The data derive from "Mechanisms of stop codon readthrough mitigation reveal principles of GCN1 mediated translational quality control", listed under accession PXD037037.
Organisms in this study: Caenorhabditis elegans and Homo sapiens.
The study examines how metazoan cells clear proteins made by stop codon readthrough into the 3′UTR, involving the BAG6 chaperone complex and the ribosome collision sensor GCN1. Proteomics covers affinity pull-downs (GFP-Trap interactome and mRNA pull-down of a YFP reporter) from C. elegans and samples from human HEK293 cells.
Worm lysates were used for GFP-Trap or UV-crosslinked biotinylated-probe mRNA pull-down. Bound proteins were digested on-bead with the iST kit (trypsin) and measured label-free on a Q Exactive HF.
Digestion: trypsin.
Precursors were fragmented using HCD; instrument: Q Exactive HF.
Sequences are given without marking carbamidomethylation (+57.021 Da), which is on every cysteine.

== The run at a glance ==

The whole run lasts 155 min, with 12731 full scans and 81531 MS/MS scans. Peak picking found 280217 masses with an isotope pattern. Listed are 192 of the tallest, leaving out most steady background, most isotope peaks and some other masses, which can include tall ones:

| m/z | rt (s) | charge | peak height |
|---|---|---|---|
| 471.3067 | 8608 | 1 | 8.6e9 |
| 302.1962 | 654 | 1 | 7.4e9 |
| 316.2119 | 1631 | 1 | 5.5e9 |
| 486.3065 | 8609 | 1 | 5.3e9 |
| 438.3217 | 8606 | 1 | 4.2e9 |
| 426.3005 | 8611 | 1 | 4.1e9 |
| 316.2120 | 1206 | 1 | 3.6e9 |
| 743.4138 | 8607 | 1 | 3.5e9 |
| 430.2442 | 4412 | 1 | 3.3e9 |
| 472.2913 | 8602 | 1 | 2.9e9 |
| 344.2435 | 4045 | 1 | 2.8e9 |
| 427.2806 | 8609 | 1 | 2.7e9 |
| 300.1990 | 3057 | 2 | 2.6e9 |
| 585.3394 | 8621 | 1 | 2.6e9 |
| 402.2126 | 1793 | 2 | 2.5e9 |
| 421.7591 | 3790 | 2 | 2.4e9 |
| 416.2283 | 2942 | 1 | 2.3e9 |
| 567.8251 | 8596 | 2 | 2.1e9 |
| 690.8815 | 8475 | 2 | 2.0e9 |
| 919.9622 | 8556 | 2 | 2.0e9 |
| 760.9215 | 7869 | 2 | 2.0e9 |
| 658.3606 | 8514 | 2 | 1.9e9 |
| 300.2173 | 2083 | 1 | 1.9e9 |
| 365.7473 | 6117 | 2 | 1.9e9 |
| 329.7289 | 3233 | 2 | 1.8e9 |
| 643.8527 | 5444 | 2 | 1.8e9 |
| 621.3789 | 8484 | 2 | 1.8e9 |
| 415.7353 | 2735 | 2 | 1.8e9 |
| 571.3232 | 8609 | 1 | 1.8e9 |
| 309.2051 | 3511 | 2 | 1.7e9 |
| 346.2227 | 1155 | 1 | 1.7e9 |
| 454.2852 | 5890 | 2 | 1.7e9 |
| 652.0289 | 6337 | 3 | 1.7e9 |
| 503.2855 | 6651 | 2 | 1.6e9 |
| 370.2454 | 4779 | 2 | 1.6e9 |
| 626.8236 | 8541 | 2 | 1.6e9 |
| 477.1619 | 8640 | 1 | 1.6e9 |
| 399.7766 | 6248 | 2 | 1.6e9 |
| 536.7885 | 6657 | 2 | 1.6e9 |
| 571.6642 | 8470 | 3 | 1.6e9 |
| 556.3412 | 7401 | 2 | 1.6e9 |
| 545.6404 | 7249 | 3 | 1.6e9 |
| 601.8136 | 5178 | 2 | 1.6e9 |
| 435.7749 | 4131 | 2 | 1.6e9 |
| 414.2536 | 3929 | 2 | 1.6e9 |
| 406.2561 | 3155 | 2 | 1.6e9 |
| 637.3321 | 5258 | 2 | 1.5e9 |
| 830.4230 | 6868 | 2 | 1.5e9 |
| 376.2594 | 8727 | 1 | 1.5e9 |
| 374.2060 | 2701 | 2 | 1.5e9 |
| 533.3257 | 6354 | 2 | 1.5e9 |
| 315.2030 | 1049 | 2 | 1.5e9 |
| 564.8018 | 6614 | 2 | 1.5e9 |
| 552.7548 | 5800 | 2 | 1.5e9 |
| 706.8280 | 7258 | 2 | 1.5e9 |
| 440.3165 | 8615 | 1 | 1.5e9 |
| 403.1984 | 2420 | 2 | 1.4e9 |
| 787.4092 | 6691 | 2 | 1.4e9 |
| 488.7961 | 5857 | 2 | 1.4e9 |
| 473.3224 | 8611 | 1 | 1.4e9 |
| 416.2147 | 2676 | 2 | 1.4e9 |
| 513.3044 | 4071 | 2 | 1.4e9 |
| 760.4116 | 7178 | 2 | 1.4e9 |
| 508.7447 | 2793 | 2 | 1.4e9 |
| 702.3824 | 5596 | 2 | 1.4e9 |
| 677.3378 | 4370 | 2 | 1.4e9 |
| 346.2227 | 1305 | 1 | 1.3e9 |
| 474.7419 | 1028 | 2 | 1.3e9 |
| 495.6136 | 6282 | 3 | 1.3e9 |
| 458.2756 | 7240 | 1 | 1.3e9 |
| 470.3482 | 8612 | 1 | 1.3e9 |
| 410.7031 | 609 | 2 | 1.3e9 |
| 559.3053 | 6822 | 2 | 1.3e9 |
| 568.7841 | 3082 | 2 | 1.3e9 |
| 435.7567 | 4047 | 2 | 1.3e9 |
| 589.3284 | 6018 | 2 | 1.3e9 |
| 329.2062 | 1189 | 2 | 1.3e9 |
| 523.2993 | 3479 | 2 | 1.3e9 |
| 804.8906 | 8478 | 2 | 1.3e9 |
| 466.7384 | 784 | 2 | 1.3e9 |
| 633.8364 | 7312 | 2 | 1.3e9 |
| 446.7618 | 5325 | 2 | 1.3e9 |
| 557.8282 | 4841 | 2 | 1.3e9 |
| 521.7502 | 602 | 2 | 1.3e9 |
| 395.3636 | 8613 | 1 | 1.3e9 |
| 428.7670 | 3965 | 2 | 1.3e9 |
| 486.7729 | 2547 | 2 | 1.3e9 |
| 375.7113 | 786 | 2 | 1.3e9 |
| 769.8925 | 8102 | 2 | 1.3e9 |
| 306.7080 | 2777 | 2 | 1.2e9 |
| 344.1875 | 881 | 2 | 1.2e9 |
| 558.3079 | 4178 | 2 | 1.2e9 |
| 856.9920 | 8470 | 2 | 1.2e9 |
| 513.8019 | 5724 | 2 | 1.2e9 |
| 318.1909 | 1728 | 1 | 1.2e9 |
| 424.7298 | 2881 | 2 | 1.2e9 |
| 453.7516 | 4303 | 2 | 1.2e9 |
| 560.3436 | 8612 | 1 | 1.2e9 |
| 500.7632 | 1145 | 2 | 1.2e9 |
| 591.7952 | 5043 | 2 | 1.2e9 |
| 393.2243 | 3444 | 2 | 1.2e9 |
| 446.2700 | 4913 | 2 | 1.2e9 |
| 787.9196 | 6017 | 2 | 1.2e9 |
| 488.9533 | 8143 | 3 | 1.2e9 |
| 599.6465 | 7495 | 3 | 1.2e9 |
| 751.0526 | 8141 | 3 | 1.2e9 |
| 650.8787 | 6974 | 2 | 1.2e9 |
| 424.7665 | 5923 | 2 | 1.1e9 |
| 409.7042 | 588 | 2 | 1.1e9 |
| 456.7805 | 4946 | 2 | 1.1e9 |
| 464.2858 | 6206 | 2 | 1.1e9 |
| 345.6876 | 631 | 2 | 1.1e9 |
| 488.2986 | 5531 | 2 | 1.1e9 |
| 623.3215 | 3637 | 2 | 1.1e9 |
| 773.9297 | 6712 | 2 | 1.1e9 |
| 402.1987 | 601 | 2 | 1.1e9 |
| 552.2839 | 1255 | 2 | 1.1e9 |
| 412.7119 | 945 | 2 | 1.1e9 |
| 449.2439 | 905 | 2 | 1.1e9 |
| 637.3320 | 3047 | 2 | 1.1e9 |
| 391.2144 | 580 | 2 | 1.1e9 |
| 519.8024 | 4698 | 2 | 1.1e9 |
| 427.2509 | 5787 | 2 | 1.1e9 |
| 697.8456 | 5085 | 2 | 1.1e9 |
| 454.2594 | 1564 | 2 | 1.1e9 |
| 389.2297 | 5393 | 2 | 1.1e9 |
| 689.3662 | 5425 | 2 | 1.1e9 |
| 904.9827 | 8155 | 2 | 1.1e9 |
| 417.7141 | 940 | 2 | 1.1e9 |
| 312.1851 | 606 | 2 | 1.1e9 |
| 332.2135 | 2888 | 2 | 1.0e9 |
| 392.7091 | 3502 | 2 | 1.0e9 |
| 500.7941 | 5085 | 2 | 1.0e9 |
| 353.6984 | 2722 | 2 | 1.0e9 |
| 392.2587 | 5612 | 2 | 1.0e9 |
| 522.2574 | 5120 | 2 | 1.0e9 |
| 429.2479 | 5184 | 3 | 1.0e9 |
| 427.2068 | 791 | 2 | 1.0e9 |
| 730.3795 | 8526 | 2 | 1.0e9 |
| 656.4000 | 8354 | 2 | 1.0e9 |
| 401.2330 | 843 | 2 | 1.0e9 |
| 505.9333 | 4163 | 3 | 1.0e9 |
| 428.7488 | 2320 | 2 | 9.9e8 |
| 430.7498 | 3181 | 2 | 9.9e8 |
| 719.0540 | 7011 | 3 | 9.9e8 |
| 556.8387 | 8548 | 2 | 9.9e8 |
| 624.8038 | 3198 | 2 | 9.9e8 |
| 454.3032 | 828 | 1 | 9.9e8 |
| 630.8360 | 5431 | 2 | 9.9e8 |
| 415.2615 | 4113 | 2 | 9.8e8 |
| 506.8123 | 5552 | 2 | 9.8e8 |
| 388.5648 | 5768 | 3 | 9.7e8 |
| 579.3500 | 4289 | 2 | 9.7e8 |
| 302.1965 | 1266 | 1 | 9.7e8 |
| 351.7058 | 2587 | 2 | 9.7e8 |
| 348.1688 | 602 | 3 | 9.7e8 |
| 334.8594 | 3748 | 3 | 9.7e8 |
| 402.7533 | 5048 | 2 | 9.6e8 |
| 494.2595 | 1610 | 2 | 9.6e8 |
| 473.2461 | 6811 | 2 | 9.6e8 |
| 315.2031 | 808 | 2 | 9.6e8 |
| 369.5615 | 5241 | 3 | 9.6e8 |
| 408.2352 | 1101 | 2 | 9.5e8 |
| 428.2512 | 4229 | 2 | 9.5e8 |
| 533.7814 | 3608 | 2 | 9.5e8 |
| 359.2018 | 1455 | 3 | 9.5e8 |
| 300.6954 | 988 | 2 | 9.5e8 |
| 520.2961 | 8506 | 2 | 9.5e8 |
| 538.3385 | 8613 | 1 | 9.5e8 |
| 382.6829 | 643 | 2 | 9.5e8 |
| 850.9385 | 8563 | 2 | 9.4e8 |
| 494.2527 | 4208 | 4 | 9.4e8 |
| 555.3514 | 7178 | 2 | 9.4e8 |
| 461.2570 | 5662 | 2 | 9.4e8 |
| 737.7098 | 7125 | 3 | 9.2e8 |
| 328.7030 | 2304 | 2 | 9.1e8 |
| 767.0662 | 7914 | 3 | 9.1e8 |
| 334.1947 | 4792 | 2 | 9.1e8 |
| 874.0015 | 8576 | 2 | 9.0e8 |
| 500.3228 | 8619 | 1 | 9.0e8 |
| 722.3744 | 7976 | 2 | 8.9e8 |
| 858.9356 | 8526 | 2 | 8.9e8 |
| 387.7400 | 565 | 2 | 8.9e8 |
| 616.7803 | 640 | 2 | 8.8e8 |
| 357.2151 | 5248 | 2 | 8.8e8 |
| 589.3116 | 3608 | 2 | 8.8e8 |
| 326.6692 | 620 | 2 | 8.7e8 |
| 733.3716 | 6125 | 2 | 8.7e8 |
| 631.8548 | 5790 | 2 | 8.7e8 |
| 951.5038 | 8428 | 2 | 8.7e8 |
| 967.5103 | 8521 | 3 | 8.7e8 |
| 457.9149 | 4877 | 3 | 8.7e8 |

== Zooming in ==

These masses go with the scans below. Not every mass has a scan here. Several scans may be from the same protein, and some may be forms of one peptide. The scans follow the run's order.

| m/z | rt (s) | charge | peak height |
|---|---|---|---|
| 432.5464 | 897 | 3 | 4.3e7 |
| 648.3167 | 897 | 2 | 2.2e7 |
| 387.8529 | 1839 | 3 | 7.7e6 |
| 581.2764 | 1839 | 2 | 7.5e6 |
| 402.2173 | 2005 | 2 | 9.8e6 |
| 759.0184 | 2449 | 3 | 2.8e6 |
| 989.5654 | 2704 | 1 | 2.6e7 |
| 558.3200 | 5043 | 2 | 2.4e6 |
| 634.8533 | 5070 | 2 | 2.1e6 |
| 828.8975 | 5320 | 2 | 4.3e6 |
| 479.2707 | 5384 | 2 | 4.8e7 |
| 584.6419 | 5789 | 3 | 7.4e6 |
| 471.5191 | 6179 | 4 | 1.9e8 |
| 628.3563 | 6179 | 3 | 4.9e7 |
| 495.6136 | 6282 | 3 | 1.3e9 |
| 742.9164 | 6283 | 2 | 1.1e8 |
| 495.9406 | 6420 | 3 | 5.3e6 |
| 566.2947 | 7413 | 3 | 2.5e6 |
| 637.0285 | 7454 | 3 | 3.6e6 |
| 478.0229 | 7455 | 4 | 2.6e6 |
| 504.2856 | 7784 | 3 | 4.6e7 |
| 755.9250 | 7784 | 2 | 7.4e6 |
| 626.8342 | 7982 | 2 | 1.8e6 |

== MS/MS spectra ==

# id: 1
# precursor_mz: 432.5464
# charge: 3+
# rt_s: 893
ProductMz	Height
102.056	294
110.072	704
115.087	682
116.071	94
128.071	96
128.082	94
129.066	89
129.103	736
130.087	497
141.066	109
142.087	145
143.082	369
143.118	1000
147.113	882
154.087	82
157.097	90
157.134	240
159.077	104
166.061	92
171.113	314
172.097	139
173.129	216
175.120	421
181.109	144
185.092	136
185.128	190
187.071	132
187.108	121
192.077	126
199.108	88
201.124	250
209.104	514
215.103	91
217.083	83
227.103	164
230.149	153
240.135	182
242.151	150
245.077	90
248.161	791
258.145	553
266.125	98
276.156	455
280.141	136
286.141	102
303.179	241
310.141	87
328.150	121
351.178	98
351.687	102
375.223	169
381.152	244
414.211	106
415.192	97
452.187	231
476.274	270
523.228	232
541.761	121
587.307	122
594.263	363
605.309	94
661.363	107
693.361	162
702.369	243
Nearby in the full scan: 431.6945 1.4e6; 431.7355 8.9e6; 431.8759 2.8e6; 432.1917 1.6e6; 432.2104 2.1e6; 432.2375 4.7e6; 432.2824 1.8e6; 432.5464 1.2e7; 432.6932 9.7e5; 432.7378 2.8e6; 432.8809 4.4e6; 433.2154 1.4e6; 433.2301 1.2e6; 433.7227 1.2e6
What it could be:
  AAAHQDPETVEK (99%)
Annotated peaks: 147.113 [y1], 129.103 [y1-H2O], 110.072 [immonium H], 115.087 [a2], 258.145 [y2-H2O], 130.087 [y1-NH3], 276.156 [y2], 143.082 [b2], 594.263 [b6], 102.056 [immonium E], 476.274 [y4], 381.152 [int. HQD], 702.369 [y6], 452.187 [int. AHQD], 375.223 [y3], 280.141 [int. AAH], 587.307 [y5-H2O], 328.150 [int. PET], 541.761 [y9^2], 351.687 [y6^2], 351.178 [b4], 605.309 [y5], 310.141 [int. PET-H2O]

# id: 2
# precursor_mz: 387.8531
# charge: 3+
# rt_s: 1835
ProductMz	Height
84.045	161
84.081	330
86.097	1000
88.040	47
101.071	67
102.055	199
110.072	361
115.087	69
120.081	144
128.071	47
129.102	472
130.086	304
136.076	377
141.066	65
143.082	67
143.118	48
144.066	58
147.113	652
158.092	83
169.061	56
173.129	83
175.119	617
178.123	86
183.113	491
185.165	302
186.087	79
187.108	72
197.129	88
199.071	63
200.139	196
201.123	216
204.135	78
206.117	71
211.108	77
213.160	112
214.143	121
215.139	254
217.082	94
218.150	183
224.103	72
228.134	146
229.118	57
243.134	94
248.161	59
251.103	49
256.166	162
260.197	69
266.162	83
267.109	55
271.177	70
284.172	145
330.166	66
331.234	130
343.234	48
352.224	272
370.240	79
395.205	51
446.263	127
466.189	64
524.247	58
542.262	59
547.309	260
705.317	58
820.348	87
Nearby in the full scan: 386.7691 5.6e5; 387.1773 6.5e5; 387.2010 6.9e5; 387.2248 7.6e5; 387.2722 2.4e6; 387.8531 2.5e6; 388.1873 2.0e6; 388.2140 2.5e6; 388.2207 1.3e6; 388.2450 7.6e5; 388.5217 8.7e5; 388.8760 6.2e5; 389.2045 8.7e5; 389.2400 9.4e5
What it could be:
  VLEDYEEHK (99%)
Annotated peaks: 86.097 [immonium L/I], 147.113 [y1], 129.102 [y1-H2O], 136.076 [immonium Y], 110.072 [immonium H], 84.081 [immonium K-NH3], 130.086 [y1-NH3], 185.165 [a2], 102.055 [immonium E], 84.045 [immonium E-H2O], 284.172 [y2], 213.160 [b2], 820.348 [y6], 266.162 [y2-H2O], 466.189 [y7-H2O^2], 542.262 [y4], 705.317 [y5], 524.247 [y4-H2O], 395.205 [y3-H2O], 88.040 [immonium D]

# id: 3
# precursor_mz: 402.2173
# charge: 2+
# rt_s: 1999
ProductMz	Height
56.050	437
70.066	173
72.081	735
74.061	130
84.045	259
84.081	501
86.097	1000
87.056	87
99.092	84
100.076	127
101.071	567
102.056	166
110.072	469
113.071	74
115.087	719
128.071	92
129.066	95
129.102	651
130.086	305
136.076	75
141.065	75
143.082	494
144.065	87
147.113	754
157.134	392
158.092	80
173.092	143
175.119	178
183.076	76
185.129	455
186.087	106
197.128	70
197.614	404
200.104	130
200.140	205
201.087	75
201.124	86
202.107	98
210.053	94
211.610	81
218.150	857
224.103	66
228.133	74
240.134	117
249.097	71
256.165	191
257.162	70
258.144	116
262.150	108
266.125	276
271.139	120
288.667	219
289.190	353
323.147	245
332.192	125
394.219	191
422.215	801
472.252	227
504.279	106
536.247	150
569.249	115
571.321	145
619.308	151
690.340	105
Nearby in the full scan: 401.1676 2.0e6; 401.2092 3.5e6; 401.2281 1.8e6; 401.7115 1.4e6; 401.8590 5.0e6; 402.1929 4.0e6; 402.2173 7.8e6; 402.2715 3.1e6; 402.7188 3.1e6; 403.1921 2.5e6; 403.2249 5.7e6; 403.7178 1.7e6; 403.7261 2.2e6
What it could be:
  LADLESR (75%)
  AEVTANAK (10%)
The fragments do not clearly separate these candidates.
Annotated peaks (best match): 86.097 [immonium L/I], 185.129 [b2], 157.134 [a2], 84.045 [immonium E-H2O], 175.119 [y1], 102.056 [immonium E], 619.308 [y5], 262.150 [y2], 504.279 [y4], 690.340 [y6], 158.092 [y1-NH3]

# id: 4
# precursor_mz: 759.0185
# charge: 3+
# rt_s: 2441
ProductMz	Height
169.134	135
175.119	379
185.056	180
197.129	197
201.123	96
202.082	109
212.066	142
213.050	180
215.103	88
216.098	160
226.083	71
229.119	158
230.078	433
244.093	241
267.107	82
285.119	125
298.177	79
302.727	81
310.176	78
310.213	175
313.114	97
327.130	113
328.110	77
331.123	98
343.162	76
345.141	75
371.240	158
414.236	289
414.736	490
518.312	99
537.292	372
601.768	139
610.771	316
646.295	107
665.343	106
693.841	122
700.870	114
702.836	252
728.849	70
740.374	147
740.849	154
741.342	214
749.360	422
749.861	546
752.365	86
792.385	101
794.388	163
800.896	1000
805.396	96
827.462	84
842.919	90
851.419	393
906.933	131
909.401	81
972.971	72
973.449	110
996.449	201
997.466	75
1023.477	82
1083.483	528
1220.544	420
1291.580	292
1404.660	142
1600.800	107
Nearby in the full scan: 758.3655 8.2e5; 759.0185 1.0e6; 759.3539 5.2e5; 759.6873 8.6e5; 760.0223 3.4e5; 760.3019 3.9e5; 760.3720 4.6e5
What it could be:
  DNTNETPVLAHSSDEQPHQR (99%)
Annotated peaks: 800.896 [y14^2], 1083.483 [y9], 230.078 [b2], 1220.544 [y10], 851.419 [y15^2], 175.119 [y1], 537.292 [y4], 610.771 [y10^2], 1291.580 [y11], 702.836 [y12^2], 244.093 [int. NE], 741.342 [b14^2], 996.449 [y8], 197.129 [int. PV], 213.050 [b2-NH3], 310.213 [int. PVL], 794.388 [y6], 216.098 [int. NT], 212.066 [b2-H2O], 1404.660 [y12], 601.768 [y10-H2O^2], 169.134 [int. PV-CO], 906.933 [y16-H2O^2], 693.841 [y12-H2O^2], 327.130 [int. TNE-H2O], 202.082 [a2], 646.295 [y11^2], 1600.800 [y14], 665.343 [y5], 792.385 [y14-NH3^2], 518.312 [int. PVLAH], 331.123 [b3], 313.114 [b3-H2O], 842.919 [y15-NH3^2], 752.365 [y13^2], 1023.477 [y18^2], 909.401 [y7], 298.177 [int. TPV], 345.141 [int. TNE], 972.971 [y17^2], 226.083 [int. NE-H2O]

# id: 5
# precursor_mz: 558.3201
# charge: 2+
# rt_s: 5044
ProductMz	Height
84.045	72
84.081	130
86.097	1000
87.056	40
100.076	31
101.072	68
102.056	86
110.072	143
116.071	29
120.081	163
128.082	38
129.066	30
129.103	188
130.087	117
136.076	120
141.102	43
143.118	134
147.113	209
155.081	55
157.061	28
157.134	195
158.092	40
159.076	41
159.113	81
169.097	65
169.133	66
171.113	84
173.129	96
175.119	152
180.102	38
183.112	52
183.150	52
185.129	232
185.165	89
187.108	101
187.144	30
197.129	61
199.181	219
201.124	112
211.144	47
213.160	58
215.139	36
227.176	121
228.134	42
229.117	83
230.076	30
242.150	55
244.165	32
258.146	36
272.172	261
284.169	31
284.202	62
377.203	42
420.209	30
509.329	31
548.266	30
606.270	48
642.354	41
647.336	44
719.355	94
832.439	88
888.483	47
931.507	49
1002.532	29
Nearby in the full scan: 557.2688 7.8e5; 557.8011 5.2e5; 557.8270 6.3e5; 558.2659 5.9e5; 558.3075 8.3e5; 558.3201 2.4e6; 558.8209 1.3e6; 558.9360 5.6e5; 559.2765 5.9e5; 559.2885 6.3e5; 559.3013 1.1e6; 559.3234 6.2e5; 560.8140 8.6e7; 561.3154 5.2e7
What it could be:
  LAVLLNDTEK (99%)
Annotated peaks: 86.097 [immonium L/I], 185.129 [b2], 147.113 [y1], 157.134 [a2], 129.103 [y1-H2O], 84.081 [immonium K-NH3], 130.087 [y1-NH3], 719.355 [y6], 832.439 [y7], 102.056 [immonium E], 84.045 [immonium E-H2O], 284.202 [b3], 931.507 [y8], 606.270 [y5], 377.203 [y3], 87.056 [immonium N], 258.146 [y2-H2O], 1002.532 [y9]

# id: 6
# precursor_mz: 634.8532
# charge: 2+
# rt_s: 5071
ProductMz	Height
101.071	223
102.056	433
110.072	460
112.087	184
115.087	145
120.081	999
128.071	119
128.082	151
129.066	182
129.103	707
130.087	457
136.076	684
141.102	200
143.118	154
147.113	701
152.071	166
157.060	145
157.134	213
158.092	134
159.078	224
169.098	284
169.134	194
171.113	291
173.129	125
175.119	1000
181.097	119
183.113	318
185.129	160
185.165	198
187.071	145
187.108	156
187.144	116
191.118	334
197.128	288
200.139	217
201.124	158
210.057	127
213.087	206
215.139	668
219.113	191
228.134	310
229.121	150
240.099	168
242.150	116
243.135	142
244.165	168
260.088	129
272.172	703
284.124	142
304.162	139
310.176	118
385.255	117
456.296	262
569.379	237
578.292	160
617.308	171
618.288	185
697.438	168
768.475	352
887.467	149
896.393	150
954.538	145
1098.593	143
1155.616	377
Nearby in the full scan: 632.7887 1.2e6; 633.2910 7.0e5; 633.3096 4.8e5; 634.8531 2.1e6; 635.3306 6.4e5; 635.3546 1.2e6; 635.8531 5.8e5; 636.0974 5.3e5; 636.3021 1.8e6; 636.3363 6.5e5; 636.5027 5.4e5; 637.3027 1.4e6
What it could be:
  IGGSGEAQLAIPR (99%)
Annotated peaks: 175.119 [y1], 272.172 [y2], 102.056 [immonium E], 1155.616 [y12], 768.475 [y7], 228.134 [b3], 171.113 [b2], 456.296 [y4], 569.379 [y5], 101.071 [immonium Q], 200.139 [a3], 112.087 [immonium R-NH3], 697.438 [y6], 143.118 [a2], 954.538 [y9], 1098.593 [y11], 158.092 [y1-NH3], 385.255 [y3]

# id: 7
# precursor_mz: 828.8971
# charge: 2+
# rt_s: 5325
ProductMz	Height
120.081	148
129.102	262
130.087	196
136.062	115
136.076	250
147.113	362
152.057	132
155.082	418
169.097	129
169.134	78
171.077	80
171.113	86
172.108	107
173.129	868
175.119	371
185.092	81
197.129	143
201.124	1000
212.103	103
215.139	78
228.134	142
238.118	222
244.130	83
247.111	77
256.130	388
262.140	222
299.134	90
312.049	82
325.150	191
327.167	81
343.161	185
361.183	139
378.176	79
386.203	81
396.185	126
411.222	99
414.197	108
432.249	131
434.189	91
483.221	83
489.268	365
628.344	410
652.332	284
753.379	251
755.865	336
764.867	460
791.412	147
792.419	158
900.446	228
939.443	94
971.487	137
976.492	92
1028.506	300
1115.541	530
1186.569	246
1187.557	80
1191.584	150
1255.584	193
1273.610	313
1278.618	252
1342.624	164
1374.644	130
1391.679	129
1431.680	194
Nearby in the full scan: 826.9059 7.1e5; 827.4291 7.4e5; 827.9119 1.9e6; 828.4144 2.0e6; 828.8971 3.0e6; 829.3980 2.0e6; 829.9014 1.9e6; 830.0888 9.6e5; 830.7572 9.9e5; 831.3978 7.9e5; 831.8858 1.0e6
What it could be:
  GAPGTSASGAFTYGGLDK (99%)
Annotated peaks: 1115.541 [y11], 764.867 [y16^2], 155.082 [int. PG], 256.130 [int. PGT], 489.268 [y5], 147.113 [y1], 755.865 [y16-H2O^2], 1273.610 [y13], 1028.506 [y10], 652.332 [y6], 129.102 [y1-H2O], 753.379 [y7], 136.076 [immonium Y], 1186.569 [y12], 900.446 [y8], 238.118 [int. PGT-H2O], 262.140 [y2], 130.087 [y1-NH3], 1431.680 [y15], 343.161 [int. PGTS], 120.081 [immonium F], 228.134 [int. GGL], 971.487 [y9], 432.249 [y4], 1374.644 [y14], 169.097 [int. AP], 414.197 [int. PGTSA], 171.113 [int. GL], 483.221 [int. AFTY], 244.130 [y2-H2O], 327.167 [int. APGT]

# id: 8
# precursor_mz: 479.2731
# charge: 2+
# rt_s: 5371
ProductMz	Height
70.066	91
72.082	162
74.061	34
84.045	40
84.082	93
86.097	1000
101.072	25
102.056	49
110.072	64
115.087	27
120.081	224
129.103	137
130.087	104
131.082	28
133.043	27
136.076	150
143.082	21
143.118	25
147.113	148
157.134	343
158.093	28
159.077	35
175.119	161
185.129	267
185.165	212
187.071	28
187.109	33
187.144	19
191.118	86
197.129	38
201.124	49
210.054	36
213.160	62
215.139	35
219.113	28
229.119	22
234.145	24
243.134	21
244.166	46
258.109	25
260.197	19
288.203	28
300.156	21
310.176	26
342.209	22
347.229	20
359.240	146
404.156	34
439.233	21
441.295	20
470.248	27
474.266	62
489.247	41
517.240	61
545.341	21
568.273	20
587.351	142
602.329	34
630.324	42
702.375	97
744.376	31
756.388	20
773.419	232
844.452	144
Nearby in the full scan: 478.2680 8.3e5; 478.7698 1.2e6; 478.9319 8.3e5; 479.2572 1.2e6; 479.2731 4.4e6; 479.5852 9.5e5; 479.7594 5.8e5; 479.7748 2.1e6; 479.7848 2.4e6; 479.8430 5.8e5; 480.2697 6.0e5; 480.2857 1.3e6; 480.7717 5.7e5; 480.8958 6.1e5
What it could be:
  LAADLDALR (99%)
Annotated peaks: 86.097 [immonium L/I], 157.134 [a2], 185.129 [b2], 773.419 [y7], 175.119 [y1], 359.240 [y3], 844.452 [y8], 587.351 [y5], 702.375 [y6], 474.266 [y4], 201.124 [int. DL-CO], 159.077 [int. AD-CO], 288.203 [y2], 187.071 [int. AD], 158.093 [y1-NH3], 115.087 [int. AA-CO], 258.109 [int. AAD], 342.209 [y3-NH3], 229.119 [int. DL], 143.082 [int. AA], 300.156 [int. ADL], 756.388 [y7-NH3]

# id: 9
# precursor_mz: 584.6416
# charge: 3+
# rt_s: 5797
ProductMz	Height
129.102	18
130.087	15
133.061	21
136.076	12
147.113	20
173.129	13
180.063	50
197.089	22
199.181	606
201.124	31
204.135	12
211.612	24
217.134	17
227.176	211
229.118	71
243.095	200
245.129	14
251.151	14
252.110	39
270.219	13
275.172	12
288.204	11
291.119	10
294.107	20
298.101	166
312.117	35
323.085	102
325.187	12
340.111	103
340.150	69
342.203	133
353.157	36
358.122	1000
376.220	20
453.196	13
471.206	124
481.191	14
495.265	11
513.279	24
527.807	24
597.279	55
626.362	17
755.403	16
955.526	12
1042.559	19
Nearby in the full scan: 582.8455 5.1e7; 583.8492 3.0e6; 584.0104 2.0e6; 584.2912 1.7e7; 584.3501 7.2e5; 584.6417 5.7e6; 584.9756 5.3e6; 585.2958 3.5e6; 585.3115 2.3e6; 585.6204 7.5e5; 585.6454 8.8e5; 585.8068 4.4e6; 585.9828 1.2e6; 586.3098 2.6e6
What it could be:
  HNTPFLSSLELHTAGK (90%)
Annotated peaks: 597.279 [b5], 252.110 [b2], 353.157 [b3], 513.279 [y5], 376.220 [y4], 147.113 [y1], 1042.559 [y10], 129.102 [y1-H2O], 626.362 [y6], 755.403 [y7], 130.087 [y1-NH3], 955.526 [y9], 275.172 [y3], 204.135 [y2], 495.265 [y5-H2O]

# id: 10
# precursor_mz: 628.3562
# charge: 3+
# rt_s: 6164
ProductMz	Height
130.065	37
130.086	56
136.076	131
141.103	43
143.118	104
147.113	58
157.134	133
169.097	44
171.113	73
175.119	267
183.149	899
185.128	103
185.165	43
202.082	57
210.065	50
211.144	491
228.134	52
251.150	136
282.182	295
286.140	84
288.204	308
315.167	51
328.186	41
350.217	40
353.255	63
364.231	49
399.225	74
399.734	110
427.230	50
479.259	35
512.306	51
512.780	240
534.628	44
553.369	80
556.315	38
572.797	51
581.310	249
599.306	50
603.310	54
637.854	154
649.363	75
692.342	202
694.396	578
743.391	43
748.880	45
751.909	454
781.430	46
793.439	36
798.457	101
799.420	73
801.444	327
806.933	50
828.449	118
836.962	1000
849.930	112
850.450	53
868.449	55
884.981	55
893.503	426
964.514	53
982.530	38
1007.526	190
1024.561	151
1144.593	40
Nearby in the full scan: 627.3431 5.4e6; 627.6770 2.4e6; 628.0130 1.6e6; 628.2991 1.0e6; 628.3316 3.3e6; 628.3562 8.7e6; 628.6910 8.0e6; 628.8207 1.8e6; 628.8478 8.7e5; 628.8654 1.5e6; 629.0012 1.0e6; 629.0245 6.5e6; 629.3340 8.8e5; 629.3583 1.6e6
What it could be:
  PLAVDLLHPEPQREIR (99%)
Annotated peaks: 836.962 [y14^2], 183.149 [a2], 694.396 [y11^2], 211.144 [b2], 751.909 [y12^2], 893.503 [y15^2], 801.444 [y13^2], 288.204 [y2], 282.182 [b3], 175.119 [y1], 581.310 [y9^2], 512.780 [y8^2], 1007.526 [y8-NH3], 637.854 [y10^2], 1024.561 [y8], 251.150 [int. LH], 157.134 [int. LA-CO], 828.449 [y14-NH3^2], 399.734 [y6^2], 143.118 [int. AV-CO], 185.128 [int. LA], 798.457 [y6], 286.140 [int. AVD], 399.225 [int. LAVD], 171.113 [int. AV], 572.797 [y9-NH3^2], 781.430 [y6-NH3], 534.628 [y13^3], 743.391 [y12-NH3^2], 328.186 [int. VDL], 1144.593 [y9-NH3], 479.259 [int. DLLH]

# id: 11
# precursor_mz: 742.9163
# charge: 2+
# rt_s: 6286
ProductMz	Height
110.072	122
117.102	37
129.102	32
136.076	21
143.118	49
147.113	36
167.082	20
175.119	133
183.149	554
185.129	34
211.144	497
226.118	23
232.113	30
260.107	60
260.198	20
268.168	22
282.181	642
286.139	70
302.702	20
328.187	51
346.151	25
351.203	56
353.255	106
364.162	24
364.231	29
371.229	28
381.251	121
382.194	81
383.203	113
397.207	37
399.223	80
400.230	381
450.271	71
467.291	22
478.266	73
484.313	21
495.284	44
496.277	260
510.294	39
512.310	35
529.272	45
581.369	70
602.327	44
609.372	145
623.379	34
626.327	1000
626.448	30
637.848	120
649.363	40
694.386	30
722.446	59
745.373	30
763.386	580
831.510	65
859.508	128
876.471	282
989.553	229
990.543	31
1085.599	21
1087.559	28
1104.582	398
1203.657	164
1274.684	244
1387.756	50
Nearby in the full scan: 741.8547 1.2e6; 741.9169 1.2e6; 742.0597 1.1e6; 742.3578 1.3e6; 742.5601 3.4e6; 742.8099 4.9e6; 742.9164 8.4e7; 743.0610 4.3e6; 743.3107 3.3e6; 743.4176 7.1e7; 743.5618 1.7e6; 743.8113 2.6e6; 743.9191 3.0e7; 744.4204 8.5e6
Relative to scan 10, this peptide measures about 398.23 Da lighter. Shared peaks include scan 10's b2, b3 and y1. Shifted by that mass, divided by the ion's charge: scan 10's y6 to 400.230 (y3 here), y8 to 626.327 (y5 here), y9^2 to 382.194 (y6^2 here), y11^2 to 495.284 (y8^2 here), y13^2 to 602.327 (y10^2 here).
What it could be:
  PLAVDLLHPEPQR (99%)
Annotated peaks: 626.327 [y5], 282.181 [b3], 763.386 [y6], 183.149 [a2], 211.144 [b2], 1104.582 [y9], 400.230 [y3], 876.471 [y7], 496.277 [b5], 1274.684 [y11], 989.553 [y8], 1203.657 [y10], 175.119 [y1], 859.508 [b8], 110.072 [immonium H], 381.251 [b4], 637.848 [y11^2], 383.203 [y3-NH3], 353.255 [a4], 382.194 [y6^2], 399.223 [int. LAVD], 478.266 [b5-H2O], 286.139 [int. AVD], 831.510 [a8], 722.446 [b7], 328.187 [int. VDL], 1387.756 [y12], 529.272 [y4], 495.284 [y8^2], 602.327 [y10^2], 185.129 [int. LA], 694.386 [y12^2], 745.373 [y6-H2O], 1087.559 [y9-NH3], 346.151 [int. HPE-H2O], 364.162 [int. HPE], 226.118 [int. PQ], 1085.599 [b10]

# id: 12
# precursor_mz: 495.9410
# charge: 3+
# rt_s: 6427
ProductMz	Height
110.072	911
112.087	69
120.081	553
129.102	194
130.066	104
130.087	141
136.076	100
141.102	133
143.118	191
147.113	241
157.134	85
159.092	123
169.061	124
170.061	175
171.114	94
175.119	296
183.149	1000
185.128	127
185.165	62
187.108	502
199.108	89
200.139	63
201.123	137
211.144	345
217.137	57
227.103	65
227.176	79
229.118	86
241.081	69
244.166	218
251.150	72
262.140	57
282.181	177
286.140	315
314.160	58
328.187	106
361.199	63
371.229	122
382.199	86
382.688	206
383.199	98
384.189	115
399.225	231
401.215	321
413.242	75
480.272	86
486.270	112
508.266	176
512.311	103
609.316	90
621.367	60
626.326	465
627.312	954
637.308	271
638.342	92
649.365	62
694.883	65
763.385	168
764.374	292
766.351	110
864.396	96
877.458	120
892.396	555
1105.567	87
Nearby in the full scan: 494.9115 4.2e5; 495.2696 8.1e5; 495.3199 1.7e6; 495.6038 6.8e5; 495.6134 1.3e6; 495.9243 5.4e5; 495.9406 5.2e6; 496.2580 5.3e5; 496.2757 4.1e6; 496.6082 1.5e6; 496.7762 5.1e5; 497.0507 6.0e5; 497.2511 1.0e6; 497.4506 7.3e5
Compared with scan 11, the neutral mass is about 0.98 Da heavier. Recurring here: that scan's b2, b3 and y1. Moved by the same mass, divided by the ion's charge: scan 11's y3 to 401.215, y5 to 627.312, y6 to 764.374, y6^2 to 382.688, y7 to 877.458.
What it could be:
  PLAVDLLHPEPQ(+0.98)R (98%)
Annotated peaks: 183.149 [a2], 627.312 [y5], 110.072 [immonium H], 211.144 [b2], 401.215 [y3], 286.140 [int. AVD], 175.119 [y1], 764.374 [y6], 399.225 [int. LAVD], 382.688 [y6^2], 143.118 [int. AV-CO], 282.181 [b3], 201.123 [int. DL-CO], 185.128 [int. LA], 877.458 [y7], 384.189 [y3-NH3], 328.187 [int. VDL], 171.114 [int. AV], 638.342 [y11^2], 199.108 [int. PE-CO], 1105.567 [y9], 229.118 [int. DL], 157.134 [int. LA-CO], 227.176 [int. LL], 251.150 [int. LH], 112.087 [immonium R-NH3], 227.103 [int. PE], 694.883 [y12^2], 314.160 [y5^2]

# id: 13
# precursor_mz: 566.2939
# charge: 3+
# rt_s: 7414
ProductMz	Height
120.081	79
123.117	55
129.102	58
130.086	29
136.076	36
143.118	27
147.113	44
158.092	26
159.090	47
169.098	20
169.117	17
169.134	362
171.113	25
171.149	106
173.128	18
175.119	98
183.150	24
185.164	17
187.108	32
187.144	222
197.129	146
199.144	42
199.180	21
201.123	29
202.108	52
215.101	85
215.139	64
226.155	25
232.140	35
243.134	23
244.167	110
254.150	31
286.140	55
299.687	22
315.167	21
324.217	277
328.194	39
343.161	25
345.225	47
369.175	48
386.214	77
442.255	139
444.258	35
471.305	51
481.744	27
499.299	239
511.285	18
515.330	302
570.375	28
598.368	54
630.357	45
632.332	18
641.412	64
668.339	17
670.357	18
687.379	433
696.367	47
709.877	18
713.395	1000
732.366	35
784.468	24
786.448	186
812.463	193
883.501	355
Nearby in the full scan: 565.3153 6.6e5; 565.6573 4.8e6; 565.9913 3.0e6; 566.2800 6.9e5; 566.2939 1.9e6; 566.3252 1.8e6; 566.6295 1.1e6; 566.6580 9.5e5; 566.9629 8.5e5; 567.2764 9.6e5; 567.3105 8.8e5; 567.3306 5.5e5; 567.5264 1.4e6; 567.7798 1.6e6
What it could be:
  TIFDWELHTAPAAPK (90%)
Annotated peaks: 187.144 [a2], 197.129 [b2-H2O], 244.167 [y2], 120.081 [immonium F], 215.139 [b2], 129.102 [y1-H2O], 159.090 [immonium W], 147.113 [y1], 328.194 [y7^2], 444.258 [y9-H2O^2], 130.086 [y1-NH3], 226.155 [y2-H2O], 668.339 [y12^2]
Likely co-fragmented peptide: RTGAIVDVPVGDGLLGR [z=3] - 175.119 [y1], 232.140 [y2], 345.225 [y3], 386.214 [b4], 499.299 [b5], 515.330 [y5], 598.368 [b6], 630.357 [y6], 687.379 [y7], 713.395 [b7], 786.448 [y8], 812.463 [b8], 883.501 [y9]

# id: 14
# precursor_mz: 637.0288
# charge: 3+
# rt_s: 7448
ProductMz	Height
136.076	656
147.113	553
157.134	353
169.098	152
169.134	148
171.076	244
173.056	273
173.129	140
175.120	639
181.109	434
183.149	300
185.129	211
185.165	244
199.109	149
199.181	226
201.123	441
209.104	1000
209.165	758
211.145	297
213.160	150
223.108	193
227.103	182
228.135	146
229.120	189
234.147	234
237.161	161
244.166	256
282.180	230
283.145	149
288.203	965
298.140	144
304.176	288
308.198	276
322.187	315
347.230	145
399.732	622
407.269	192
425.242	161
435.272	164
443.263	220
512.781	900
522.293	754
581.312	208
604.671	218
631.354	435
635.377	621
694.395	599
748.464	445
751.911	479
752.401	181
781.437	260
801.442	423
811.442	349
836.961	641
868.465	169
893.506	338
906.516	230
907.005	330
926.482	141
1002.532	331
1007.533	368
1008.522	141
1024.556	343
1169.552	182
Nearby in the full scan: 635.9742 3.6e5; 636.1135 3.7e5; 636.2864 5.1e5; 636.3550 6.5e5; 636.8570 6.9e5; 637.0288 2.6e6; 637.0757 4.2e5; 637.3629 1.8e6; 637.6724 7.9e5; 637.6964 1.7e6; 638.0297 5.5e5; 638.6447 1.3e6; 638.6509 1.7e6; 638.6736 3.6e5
Relative to scan 10, this peptide measures about 26.02 Da heavier. Recurring here: scan 10's y8, y8^2, y9^2, y11^2, y12^2, y13^2, y14^2 and y15^2. Shifted by that mass: that scan's b2 to 237.161, b3 to 308.198.
What it could be:
  (+26.02)-PLAVDLLHPEPQREIR (90%)
Annotated peaks: 288.203 [y2], 512.781 [y8^2], 209.165 [a2], 522.293 [b5], 836.961 [y14^2], 175.120 [y1], 399.732 [y6^2], 635.377 [b6], 694.395 [y11^2], 751.911 [y12^2], 748.464 [b7], 201.123 [int. DL-CO], 631.354 [parent-NH3^3], 801.442 [y13^2], 1007.533 [y8-NH3], 157.134 [int. LA-CO], 811.442 [b14^2], 1024.556 [y8], 893.506 [y15^2], 308.198 [b3], 781.437 [y6-NH3], 443.263 [b8^2], 185.129 [int. LA], 581.312 [y9^2], 407.269 [b4], 229.120 [int. DL], 227.103 [int. PE], 237.161 [b2], 199.109 [int. PE-CO]

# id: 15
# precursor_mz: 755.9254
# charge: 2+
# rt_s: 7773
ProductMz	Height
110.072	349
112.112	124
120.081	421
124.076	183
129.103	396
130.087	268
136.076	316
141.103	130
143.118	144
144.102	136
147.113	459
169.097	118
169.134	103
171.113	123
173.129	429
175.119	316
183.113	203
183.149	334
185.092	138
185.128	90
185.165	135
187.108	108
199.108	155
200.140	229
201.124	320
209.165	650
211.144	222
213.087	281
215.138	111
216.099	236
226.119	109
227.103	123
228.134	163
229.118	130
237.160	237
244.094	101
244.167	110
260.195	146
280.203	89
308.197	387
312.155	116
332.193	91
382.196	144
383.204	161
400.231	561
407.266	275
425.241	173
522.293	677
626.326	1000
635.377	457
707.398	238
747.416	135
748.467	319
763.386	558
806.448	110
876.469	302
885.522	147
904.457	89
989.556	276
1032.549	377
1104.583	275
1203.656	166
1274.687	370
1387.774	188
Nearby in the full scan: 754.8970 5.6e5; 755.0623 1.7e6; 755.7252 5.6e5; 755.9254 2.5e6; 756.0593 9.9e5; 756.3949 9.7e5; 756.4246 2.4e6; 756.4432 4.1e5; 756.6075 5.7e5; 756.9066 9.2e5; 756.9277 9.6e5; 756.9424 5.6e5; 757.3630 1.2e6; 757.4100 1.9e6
Compared with scan 11, this peptide measures about 26.02 Da heavier. Recurring here: scan 11's y6, y6^2, y7, y8, y9, y10, y11 and y12. Shifted by that mass: scan 11's b2 to 237.160, b3 to 308.197, b4 to 407.266, b5 to 522.293, b7 to 748.467.
What it could be:
  (+26.02)-PLAVDLLHPEPQR (85%)
Annotated peaks: 626.326 [y5], 522.293 [b5], 209.165 [a2], 400.231 [y3], 763.386 [y6], 635.377 [b6], 308.197 [b3], 1274.687 [y11], 110.072 [immonium H], 201.124 [int. DL-CO], 748.467 [b7], 175.119 [y1], 876.469 [y7], 989.556 [y8], 1104.583 [y9], 407.266 [b4], 237.160 [b2], 1387.774 [y12], 124.076 [b1], 1203.656 [y10], 383.204 [y3-NH3], 199.108 [int. PE-CO], 885.522 [b8], 143.118 [int. AV-CO], 382.196 [y6^2], 747.416 [parent-NH3^2], 229.118 [int. DL], 171.113 [int. AV], 227.103 [int. PE], 226.119 [int. PQ], 185.128 [int. LA], 280.203 [a3]

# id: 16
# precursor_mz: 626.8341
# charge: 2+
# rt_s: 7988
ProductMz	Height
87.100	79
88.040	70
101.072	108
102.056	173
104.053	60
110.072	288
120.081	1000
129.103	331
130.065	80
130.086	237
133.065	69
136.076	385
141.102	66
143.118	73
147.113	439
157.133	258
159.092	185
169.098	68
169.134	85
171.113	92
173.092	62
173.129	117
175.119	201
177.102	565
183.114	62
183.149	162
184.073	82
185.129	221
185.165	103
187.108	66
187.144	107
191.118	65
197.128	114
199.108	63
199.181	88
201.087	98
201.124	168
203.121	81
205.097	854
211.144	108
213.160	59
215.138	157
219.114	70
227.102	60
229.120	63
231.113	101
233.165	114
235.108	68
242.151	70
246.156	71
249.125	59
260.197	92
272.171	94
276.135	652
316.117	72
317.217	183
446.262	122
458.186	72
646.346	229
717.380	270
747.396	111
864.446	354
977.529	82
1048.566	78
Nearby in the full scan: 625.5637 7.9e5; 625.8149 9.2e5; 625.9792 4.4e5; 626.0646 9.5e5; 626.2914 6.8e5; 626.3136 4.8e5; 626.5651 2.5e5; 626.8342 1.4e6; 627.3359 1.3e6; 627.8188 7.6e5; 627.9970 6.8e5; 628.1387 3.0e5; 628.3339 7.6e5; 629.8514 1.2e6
What it could be:
  GFALFAAEEGIK (99%)
Annotated peaks: 120.081 [immonium F], 205.097 [b2], 276.135 [b3], 177.102 [a2], 147.113 [y1], 864.446 [y8], 129.103 [y1-H2O], 717.380 [y7], 157.133 [int. AL-CO], 130.086 [y1-NH3], 646.346 [y6], 185.129 [int. AL], 317.217 [y3], 102.056 [immonium E], 446.262 [y4], 201.087 [int. AE], 171.113 [int. GI], 260.197 [y2], 977.529 [y9], 1048.566 [y10], 143.118 [int. GI-CO], 316.117 [int. EEG], 219.114 [int. FA], 191.118 [int. FA-CO], 173.092 [int. AE-CO]

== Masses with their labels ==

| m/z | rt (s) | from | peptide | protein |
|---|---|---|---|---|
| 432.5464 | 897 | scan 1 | AAAHQDPETVEK | mct-3 |
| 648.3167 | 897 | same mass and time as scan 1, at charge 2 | AAAHQDPETVEK | mct-3 |
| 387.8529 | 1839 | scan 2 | VLEDYEEHK | mct-3 |
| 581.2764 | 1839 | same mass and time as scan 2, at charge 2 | VLEDYEEHK | mct-3 |
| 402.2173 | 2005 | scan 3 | LADLESR (uncertain) | ifa-1, if the peptide is right |
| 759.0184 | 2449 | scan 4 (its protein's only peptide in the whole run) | DNTNETPVLAHSSDEQPHQR | clec-91 (rests on one peptide) |
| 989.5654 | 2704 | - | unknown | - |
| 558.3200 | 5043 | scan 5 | LAVLLNDTEK | ints-5 |
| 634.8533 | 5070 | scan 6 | IGGSGEAQLAIPR | asp-13 |
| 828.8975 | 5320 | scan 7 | GAPGTSASGAFTYGGLDK | asp-13 |
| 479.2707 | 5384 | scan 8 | LAADLDALR | ifa-1 |
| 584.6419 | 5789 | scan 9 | HNTPFLSSLELHTAGK | mct-3 |
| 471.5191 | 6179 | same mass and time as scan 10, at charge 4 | PLAVDLLHPEPQREIR | rps-27 |
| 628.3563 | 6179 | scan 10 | PLAVDLLHPEPQREIR | rps-27 |
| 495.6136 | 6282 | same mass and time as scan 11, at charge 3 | PLAVDLLHPEPQR | rps-27 |
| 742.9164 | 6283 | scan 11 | PLAVDLLHPEPQR | rps-27 |
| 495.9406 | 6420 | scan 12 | PLAVDLLHPEPQ(+0.98)R | rps-27 |
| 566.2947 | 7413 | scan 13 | TIFDWELHTAPAAPK | ints-5 |
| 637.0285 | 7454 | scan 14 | (+26.02)-PLAVDLLHPEPQREIR | rps-27 |
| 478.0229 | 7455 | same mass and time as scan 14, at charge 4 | (+26.02)-PLAVDLLHPEPQREIR | rps-27 |
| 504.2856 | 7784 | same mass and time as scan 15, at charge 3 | (+26.02)-PLAVDLLHPEPQR | rps-27 |
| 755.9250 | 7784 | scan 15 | (+26.02)-PLAVDLLHPEPQR | rps-27 |
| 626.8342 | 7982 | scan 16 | GFALFAAEEGIK | Phosphorylase b kinase regulatory subunit (H2L0I6) |

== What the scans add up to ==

- Scans 1, 2 and 9: 3 peptides of Major facilitator superfamily (MFS) profile domain-containing protein (mct-3, Q93896). These scans cover residues 12-23, 234-242 and 254-269 of its 596 residues.
- Scans 5 and 13: 2 peptides of Integrator complex subunit 5 (ints-5, Q9U267). These scans cover residues 576-590 and 917-926 of its 1057 residues.
- Scans 6 and 7: 2 peptides of Peptidase A1 domain-containing protein (asp-13, Q22972). These scans cover residues 148-160 and 220-237 of its 389 residues.
- Scans 10, 11, 12, 14 and 15: 2 peptides of Small ribosomal subunit protein eS27 (rps-27, Q9TXP0). These scans cover residues 2-17 of its 83 residues.